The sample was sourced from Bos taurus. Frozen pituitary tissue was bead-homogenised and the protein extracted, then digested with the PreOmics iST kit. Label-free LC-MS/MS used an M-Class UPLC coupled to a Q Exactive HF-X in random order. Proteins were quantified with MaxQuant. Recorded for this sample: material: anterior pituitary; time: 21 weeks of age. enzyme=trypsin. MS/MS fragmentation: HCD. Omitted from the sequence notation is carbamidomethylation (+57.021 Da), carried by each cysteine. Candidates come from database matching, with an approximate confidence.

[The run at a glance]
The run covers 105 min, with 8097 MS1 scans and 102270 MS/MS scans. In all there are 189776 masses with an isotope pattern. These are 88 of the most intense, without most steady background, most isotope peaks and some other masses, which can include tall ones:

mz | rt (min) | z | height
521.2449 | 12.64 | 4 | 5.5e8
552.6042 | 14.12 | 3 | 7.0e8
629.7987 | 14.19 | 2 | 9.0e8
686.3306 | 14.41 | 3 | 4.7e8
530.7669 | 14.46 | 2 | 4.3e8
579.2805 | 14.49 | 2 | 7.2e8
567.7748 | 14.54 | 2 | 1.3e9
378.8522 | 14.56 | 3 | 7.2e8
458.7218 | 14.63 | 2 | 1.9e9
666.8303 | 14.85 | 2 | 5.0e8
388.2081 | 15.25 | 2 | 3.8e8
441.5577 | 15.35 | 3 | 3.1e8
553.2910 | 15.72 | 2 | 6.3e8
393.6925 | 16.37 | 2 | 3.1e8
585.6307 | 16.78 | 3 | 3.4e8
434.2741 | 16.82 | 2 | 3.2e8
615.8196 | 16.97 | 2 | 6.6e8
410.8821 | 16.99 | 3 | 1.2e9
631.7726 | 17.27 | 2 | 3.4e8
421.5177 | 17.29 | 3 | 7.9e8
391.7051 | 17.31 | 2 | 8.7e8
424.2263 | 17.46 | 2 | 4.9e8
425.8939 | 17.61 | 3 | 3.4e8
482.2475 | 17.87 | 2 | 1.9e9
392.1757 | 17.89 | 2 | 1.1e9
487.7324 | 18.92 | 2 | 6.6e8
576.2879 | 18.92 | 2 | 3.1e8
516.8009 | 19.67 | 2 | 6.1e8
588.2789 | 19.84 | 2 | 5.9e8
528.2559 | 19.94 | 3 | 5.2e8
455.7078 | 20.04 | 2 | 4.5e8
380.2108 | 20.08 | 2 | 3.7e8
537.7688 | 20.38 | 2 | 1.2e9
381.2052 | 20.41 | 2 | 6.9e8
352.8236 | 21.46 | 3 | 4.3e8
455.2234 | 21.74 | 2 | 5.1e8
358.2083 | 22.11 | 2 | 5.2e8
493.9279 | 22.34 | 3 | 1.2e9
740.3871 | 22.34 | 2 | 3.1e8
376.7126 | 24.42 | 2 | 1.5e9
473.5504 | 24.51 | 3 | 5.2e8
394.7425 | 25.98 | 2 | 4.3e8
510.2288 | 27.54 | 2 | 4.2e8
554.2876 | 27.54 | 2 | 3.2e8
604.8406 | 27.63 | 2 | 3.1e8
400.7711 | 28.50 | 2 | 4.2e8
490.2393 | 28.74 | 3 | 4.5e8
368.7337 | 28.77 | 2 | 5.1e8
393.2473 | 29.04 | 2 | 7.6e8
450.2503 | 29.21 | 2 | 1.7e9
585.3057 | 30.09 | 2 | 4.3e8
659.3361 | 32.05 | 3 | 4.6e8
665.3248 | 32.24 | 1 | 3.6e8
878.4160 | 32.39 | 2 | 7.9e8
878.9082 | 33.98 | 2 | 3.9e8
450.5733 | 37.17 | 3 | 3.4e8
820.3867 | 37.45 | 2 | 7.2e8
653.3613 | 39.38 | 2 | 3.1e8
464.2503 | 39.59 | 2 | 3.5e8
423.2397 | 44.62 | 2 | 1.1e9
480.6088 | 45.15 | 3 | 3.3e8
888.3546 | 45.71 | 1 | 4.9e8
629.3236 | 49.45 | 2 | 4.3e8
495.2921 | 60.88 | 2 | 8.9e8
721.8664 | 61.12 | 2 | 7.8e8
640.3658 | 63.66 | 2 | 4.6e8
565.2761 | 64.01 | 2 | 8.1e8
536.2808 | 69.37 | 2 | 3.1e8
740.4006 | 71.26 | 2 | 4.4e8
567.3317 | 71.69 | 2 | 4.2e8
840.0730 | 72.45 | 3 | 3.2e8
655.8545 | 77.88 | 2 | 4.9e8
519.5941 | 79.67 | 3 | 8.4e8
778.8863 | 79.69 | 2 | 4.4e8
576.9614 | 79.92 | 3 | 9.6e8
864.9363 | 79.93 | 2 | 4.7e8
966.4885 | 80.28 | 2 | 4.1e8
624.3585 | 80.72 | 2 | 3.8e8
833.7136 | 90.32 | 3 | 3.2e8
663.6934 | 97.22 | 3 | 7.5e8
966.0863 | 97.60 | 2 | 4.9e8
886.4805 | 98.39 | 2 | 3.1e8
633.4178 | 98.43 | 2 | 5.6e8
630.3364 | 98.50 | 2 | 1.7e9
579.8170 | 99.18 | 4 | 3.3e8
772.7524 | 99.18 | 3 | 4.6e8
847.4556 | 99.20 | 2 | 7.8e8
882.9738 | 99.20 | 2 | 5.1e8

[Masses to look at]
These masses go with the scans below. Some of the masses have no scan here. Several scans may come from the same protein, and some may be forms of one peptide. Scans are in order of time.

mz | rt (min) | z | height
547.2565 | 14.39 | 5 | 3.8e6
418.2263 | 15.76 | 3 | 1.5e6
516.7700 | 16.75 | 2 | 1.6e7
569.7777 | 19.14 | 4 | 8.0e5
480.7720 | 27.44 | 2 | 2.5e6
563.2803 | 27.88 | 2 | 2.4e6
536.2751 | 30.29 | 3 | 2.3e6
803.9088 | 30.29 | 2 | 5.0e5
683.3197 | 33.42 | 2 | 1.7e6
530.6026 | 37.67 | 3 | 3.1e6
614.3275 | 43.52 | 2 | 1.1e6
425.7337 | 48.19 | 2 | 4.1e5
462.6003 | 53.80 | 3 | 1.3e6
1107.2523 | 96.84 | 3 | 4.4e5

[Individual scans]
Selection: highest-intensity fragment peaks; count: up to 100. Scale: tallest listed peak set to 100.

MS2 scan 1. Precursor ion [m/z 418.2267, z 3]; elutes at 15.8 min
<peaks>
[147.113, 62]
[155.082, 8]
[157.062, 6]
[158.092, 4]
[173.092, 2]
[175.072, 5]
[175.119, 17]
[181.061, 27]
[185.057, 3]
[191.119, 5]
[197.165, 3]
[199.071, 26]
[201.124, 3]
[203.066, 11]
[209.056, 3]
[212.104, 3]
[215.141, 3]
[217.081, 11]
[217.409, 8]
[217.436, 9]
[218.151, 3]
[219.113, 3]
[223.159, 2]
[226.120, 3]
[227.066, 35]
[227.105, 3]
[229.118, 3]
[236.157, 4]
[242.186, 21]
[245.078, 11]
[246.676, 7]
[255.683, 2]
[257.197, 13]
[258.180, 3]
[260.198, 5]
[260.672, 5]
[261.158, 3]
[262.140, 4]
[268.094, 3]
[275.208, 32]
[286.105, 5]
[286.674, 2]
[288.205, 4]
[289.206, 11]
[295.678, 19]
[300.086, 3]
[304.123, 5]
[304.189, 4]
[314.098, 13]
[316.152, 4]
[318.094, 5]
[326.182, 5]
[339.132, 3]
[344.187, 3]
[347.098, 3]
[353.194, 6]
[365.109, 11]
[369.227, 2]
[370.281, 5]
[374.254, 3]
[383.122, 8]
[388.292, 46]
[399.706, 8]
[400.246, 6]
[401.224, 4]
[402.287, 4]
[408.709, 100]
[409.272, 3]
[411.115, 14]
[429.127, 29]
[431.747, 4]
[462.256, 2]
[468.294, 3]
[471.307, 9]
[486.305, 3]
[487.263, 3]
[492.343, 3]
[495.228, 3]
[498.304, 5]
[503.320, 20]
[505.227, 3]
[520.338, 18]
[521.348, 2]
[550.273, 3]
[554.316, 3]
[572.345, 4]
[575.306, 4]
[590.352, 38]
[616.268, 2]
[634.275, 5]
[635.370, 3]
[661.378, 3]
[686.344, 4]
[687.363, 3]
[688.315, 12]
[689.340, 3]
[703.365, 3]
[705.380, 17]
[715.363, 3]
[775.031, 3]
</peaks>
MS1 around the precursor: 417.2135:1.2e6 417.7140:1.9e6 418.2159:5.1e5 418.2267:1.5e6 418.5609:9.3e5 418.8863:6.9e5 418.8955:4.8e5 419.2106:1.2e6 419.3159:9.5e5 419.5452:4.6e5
Call: IRLHVENEDK
Conf.: 90%
Source protein: Coatomer subunit delta (ARCN1, P53619)
Peak assignments: 147.113 y1 | 260.672 b4^2 | 262.140 y2 | 431.747 b7^2 | 487.263 b8-18^2 | 492.343 a4 | 505.227 y4 | 520.338 b4 | 616.268 y5-18 | 634.275 y5

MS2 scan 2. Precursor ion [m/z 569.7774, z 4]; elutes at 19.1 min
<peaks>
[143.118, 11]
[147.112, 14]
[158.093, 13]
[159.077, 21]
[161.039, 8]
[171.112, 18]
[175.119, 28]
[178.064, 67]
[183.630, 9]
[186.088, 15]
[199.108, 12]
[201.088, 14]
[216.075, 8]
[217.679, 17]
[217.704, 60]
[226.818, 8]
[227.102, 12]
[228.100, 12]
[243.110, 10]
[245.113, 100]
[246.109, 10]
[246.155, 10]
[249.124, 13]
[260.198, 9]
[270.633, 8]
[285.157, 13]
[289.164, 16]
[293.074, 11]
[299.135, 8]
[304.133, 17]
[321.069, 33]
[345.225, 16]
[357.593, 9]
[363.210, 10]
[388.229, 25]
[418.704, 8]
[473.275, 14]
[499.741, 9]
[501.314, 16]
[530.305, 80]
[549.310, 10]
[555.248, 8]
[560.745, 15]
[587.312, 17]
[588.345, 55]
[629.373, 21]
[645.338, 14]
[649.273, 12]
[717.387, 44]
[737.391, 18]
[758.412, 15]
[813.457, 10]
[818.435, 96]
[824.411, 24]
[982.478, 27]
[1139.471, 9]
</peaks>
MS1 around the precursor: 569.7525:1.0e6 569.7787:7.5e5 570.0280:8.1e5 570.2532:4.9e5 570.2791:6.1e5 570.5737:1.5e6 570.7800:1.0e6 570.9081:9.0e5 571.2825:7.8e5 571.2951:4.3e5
Call: IGNAEDGAPHKEDEPSVGQVAR
Conf.: 90%
Source protein: (E3-independent) E2 ubiquitin-conjugating enzyme (UBE2O, F1N3I3)
Peak assignments: 143.118 a2 | 158.093 y1-17 | 171.112 b2 | 175.119 y1 | 246.155 y2 | 285.157 b3 | 345.225 y3 | 473.275 y4 | 530.305 y5 | 629.373 y6 | 813.457 y8
Likely co-fragmented peptide: CCTESLVNR, charge 2, m/z 569.75; its peaks: 289.164 y2 | 321.069 b2 | 388.229 y3 | 501.314 y4 | 588.345 y5 | 717.387 y6 | 818.435 y7

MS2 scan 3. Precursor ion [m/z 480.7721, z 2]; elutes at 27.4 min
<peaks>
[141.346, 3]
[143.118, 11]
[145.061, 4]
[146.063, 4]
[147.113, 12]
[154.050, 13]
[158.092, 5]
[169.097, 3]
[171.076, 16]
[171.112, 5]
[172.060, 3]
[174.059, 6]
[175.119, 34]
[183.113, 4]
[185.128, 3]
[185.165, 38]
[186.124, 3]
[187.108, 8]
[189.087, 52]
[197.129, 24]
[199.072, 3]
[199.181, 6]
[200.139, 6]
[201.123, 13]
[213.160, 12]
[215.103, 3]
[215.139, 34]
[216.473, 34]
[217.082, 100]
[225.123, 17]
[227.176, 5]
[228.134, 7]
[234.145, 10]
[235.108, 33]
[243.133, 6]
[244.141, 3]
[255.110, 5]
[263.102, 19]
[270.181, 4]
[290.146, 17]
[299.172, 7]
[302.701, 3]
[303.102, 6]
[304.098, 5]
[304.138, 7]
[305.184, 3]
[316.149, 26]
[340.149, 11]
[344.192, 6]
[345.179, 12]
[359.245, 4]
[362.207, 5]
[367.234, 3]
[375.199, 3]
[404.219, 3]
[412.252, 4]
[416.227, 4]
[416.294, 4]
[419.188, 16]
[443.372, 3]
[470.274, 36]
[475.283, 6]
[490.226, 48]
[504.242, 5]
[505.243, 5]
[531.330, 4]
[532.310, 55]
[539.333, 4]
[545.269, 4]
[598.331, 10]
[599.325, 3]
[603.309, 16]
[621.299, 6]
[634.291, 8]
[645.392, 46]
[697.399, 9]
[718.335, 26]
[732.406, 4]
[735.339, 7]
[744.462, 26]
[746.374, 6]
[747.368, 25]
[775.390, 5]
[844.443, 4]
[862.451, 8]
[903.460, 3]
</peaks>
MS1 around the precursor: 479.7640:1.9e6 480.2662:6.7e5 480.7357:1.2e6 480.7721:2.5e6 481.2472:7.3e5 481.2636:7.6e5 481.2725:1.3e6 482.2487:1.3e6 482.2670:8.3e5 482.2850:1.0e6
Call: SEVLGIQSK
Conf.: 99%
Source protein: Synaptobrevin homolog YKT6 (YKT6, Q3T000)
Peak assignments: 147.113 y1 | 189.087 a2 | 199.072 b2-18 | 217.082 b2 | 234.145 y2 | 270.181 int VLG | 299.172 int GIQ | 316.149 b3 | 344.192 y3-18 | 345.179 y3-17 | 362.207 y3 | 412.252 int LGIQ | 475.283 y4 | 532.310 y5 | 645.392 y6 | 744.462 y7

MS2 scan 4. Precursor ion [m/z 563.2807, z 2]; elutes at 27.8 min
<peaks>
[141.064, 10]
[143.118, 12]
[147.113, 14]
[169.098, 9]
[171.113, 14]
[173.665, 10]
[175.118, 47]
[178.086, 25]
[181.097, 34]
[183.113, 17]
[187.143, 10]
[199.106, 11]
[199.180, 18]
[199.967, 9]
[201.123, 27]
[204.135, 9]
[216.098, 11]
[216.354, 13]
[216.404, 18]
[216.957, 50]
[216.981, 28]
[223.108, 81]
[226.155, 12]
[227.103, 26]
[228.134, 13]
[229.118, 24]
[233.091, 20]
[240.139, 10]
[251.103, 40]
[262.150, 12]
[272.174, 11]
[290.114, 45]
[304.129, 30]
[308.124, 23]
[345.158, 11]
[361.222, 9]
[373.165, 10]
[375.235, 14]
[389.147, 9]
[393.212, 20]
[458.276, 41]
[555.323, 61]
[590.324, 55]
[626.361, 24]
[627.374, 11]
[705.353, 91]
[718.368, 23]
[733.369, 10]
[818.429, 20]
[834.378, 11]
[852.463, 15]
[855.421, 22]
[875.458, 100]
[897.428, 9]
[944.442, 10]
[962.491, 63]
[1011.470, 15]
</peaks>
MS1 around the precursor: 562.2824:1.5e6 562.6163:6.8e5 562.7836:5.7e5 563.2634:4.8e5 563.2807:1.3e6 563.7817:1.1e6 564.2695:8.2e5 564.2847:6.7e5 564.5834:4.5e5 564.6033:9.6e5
Call: YSGLDSQLSR
Conf.: 99%
Source protein: Synaptobrevin homolog YKT6 (YKT6, Q3T000)
Peak assignments: 143.118 int GL-28 | 171.113 int GL | 175.118 y1 | 183.113 int LS-18 | 201.123 int LS | 216.098 int SQ | 223.108 a2 | 229.118 int LD | 233.091 b2-18 | 251.103 b2 | 262.150 y2 | 290.114 b3-18 | 308.124 b3 | 375.235 y3 | 590.324 y5 | 705.353 y6 | 818.429 y7 | 875.458 y8 | 962.491 y9

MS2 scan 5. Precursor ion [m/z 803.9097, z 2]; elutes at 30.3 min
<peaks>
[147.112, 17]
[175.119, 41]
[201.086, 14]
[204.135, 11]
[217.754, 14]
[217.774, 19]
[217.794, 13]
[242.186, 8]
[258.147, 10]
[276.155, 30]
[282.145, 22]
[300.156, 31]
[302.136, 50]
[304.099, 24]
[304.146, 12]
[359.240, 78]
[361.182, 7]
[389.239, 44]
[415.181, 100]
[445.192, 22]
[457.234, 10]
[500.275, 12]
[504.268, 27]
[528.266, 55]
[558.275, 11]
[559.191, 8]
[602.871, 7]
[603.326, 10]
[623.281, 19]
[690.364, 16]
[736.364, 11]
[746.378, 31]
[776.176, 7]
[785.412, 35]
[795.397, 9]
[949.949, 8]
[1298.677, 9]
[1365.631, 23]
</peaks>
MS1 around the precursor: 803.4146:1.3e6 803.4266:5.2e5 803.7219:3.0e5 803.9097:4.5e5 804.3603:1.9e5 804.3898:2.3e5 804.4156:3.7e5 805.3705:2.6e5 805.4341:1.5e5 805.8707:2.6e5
Call: LKSEGENIISSNMGK
Conf.: 90%
Source protein: Coatomer subunit delta (ARCN1, P53619)
Peak assignments: 147.112 y1 | 204.135 y2 | 242.186 b2 | 623.281 y6 | 736.364 y7 | 795.397 parent-17^2 | 1365.631 y13

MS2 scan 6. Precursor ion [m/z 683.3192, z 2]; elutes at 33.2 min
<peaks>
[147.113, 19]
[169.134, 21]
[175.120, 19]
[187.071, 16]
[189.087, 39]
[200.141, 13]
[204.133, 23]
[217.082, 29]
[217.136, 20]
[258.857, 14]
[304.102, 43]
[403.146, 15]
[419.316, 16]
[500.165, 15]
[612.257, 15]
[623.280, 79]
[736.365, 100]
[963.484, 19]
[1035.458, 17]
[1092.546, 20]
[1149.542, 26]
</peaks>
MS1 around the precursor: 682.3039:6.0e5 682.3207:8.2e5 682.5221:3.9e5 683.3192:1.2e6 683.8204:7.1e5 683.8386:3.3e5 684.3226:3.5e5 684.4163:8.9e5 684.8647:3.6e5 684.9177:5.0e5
Against scan 5, this peptide measures about 241.18 Da lighter. Recurring here: scan 5's y1, y2, y6 and y7.
Call: SEGENIISSNMGK
Conf.: 99%
Source protein: Coatomer subunit delta (ARCN1, P53619)
Peak assignments: 147.113 y1 | 187.071 int EG | 189.087 a2 | 204.133 y2 | 217.082 b2 | 403.146 b4 | 500.165 b5-17 | 612.257 b6-18 | 623.280 y6 | 736.365 y7 | 963.484 y9 | 1092.546 y10 | 1149.542 y11

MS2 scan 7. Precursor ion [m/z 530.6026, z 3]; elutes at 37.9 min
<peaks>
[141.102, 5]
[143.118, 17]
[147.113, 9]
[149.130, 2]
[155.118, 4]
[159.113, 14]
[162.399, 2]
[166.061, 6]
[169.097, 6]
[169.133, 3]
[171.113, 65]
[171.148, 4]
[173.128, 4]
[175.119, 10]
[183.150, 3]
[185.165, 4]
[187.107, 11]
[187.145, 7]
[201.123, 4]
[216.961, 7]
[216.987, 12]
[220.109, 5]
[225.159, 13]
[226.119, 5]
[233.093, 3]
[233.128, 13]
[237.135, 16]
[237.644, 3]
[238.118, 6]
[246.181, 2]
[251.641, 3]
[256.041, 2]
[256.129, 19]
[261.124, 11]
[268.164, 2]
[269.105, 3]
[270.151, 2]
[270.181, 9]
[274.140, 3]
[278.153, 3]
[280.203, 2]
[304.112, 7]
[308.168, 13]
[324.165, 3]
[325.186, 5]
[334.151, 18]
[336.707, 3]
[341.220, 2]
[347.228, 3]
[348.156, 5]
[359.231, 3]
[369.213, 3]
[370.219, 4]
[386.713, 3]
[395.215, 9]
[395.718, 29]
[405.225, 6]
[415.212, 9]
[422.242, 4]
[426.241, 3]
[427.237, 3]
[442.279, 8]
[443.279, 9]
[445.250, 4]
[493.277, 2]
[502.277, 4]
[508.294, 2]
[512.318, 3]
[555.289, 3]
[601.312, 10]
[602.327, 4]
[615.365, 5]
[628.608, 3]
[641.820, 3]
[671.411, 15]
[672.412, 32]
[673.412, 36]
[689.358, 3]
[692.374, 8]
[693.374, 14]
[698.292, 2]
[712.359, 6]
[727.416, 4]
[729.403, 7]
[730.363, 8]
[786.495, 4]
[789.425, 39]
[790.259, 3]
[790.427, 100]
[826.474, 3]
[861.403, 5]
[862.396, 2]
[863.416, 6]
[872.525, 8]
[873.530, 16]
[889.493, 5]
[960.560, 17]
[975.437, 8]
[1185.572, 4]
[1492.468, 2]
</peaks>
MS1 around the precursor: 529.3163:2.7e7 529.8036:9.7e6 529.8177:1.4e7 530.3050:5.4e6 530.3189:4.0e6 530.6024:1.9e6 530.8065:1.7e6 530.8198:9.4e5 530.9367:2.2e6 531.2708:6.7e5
Call: VHAPPINMESVHMK
Conf.: 99%
Source protein: Coatomer subunit delta (ARCN1, P53619)
Peak assignments: 147.113 y1 | 237.135 b2 | 251.641 b5^2 | 261.124 y2-17 | 278.153 y2 | 308.168 b3 | 405.225 b4 | 415.212 y3 | 502.277 b5 | 601.312 y5 | 615.365 b6 | 641.820 y11^2 | 729.403 b7 | 730.363 y6 | 861.403 y7 | 975.437 y8 | 1185.572 y10
Likely co-fragmented peptide: VAVPYSPAVR, charge 2, m/z 529.80; its peaks: 171.113 b2 | 175.119 y1 | 270.181 b3 | 442.279 y4 | 692.374 y6 | 789.425 y7

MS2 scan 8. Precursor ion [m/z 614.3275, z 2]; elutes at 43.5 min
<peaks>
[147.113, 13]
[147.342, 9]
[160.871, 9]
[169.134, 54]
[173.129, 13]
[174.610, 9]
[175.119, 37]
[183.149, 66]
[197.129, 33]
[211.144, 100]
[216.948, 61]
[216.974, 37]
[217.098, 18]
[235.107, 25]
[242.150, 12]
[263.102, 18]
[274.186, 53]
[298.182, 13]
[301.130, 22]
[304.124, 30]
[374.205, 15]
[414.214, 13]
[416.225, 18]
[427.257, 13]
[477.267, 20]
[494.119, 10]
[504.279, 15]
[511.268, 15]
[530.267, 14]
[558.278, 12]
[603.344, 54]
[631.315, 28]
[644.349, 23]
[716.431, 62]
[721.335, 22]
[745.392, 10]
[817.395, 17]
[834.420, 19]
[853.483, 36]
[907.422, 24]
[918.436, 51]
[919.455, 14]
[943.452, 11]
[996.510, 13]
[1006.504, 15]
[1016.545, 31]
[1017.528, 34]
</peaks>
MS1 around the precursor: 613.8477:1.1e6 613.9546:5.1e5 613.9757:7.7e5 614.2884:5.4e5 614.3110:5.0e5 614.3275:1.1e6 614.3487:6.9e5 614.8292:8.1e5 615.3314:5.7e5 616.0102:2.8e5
Call: IPVTWTNPSGR
Conf.: 99%
Source protein: Tripeptidyl-peptidase 2 (TPP2, A5PK39)
Peak assignments: 175.119 y1 | 183.149 a2 | 211.144 b2 | 416.225 y4 | 530.267 y5 | 631.315 y6 | 817.395 y7 | 918.436 y8 | 996.510 b9

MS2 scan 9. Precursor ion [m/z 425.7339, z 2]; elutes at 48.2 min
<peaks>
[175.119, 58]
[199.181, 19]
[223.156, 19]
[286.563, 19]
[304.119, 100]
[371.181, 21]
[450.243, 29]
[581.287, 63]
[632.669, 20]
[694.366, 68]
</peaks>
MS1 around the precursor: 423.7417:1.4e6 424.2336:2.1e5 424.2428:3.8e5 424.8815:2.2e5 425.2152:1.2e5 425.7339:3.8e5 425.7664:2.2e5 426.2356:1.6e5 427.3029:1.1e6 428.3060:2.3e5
Call: GVLMQFR
Conf.: 98%
Source protein: (E3-independent) E2 ubiquitin-conjugating enzyme (UBE2O, F1N3I3)
Peak assignments: 175.119 y1 | 450.243 y3 | 581.287 y4 | 694.366 y5

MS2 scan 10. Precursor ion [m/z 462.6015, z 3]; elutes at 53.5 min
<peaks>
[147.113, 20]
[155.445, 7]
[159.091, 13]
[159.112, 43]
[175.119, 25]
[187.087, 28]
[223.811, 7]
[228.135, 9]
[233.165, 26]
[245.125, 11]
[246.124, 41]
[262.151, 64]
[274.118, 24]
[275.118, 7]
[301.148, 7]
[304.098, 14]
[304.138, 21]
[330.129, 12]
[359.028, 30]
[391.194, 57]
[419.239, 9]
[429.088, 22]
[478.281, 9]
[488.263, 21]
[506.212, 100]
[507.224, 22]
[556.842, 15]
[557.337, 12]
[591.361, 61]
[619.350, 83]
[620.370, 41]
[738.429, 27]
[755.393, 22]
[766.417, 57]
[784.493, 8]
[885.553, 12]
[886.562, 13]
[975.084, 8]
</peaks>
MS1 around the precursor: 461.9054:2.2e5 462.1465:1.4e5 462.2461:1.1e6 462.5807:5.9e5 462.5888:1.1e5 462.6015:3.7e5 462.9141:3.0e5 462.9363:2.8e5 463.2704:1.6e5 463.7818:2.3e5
Call: SWVQTLRPLSAK
Conf.: 80%
Source protein: Tripeptidyl-peptidase 2 (TPP2, A5PK39), if the peptide is right
Peak assignments: 147.113 y1 | 159.091 imm(W) | 246.124 a2 | 274.118 b2 | 556.842 y10^2 | 885.553 y8 | 886.562 y8+i

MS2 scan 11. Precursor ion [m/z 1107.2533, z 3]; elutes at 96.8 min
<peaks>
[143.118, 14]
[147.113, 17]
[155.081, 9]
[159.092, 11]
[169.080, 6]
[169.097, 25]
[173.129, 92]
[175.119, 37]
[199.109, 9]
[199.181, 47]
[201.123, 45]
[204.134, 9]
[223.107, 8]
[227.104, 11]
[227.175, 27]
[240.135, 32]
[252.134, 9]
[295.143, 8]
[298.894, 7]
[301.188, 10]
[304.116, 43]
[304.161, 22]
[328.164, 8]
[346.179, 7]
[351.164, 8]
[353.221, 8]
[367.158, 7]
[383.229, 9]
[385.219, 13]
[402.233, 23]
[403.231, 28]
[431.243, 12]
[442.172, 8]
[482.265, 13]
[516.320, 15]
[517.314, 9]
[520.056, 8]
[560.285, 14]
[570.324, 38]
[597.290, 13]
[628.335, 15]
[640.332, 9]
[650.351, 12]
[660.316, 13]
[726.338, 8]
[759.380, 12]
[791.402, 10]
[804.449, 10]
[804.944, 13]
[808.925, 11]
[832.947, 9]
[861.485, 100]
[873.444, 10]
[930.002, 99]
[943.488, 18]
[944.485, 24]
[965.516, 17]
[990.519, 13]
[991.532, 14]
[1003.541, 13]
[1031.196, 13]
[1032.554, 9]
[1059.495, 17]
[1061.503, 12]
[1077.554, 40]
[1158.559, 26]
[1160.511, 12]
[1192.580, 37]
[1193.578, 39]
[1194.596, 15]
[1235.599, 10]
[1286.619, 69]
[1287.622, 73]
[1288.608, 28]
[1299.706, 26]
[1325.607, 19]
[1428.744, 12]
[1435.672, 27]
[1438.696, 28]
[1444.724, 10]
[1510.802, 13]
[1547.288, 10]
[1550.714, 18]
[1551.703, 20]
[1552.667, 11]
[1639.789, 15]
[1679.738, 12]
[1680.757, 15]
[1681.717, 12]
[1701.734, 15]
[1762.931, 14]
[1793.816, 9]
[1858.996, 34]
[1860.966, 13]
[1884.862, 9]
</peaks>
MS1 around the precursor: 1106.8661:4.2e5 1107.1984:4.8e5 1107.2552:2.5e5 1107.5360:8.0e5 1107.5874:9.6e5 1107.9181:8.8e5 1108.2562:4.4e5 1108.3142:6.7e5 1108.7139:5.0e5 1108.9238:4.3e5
Call: LLSSGSDLTLQFQAPPGPPNPGLGQGFVLHFK
Conf.: 90%
Source protein: Seizure 6-like protein 2 (SEZ6L2, Q29RN8)
Peak assignments: 147.113 y1 | 199.181 a2 | 227.175 b2 | 383.229 b4-18 | 431.243 y3 | 660.316 b7 | 804.449 y15^2 | 804.944 y15^2+i | 832.947 y16^2 | 930.002 y18^2 | 965.516 y19^2 | 1032.554 y9 | 1299.706 y12 | 1444.724 b14-17 | 1510.802 y14 | 1547.288 y30^2 | 1858.996 y18
Likely co-fragmented peptide: DLYANTVLSGGTTMYPGIADR, charge 2, m/z 1108.04; its peaks: 175.119 y1 | 628.335 y6 | 791.402 y7 | 1192.580 b12 | 1325.607 y13 | 1438.696 y14

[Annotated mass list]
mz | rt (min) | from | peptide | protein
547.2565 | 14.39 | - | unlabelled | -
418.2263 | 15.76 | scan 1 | IRLHVENEDK | ARCN1
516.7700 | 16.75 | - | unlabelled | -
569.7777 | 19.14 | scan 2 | IGNAEDGAPHKEDEPSVGQVAR | UBE2O
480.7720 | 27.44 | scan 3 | SEVLGIQSK | YKT6
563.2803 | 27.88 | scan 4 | YSGLDSQLSR | YKT6
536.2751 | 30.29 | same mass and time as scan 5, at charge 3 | LKSEGENIISSNMGK | ARCN1
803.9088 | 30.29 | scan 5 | LKSEGENIISSNMGK | ARCN1
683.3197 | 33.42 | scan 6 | SEGENIISSNMGK | ARCN1
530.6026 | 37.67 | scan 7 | VHAPPINMESVHMK | ARCN1
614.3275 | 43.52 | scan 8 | IPVTWTNPSGR | TPP2
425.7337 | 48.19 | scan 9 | GVLMQFR | UBE2O
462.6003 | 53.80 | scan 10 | SWVQTLRPLSAK (uncertain) | TPP2, if the peptide is right
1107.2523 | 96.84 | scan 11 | LLSSGSDLTLQFQAPPGPPNPGLGQGFVLHFK | SEZ6L2

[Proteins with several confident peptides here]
- Scans 1, 5, 6 and 7: 4 peptides of Coatomer subunit delta (ARCN1, P53619). These scans cover residues 242-256, 264-277 and 313-322 of its 511 residues.
- Scans 2 and 9: 2 peptides of (E3-independent) E2 ubiquitin-conjugating enzyme (UBE2O, F1N3I3). These scans cover residues 660-681 and 1266-1272 of its 1287 residues.
- Scans 3 and 4: 2 peptides of Synaptobrevin homolog YKT6 (YKT6, Q3T000). These scans cover residues 120-129 and 174-182 of its 198 residues.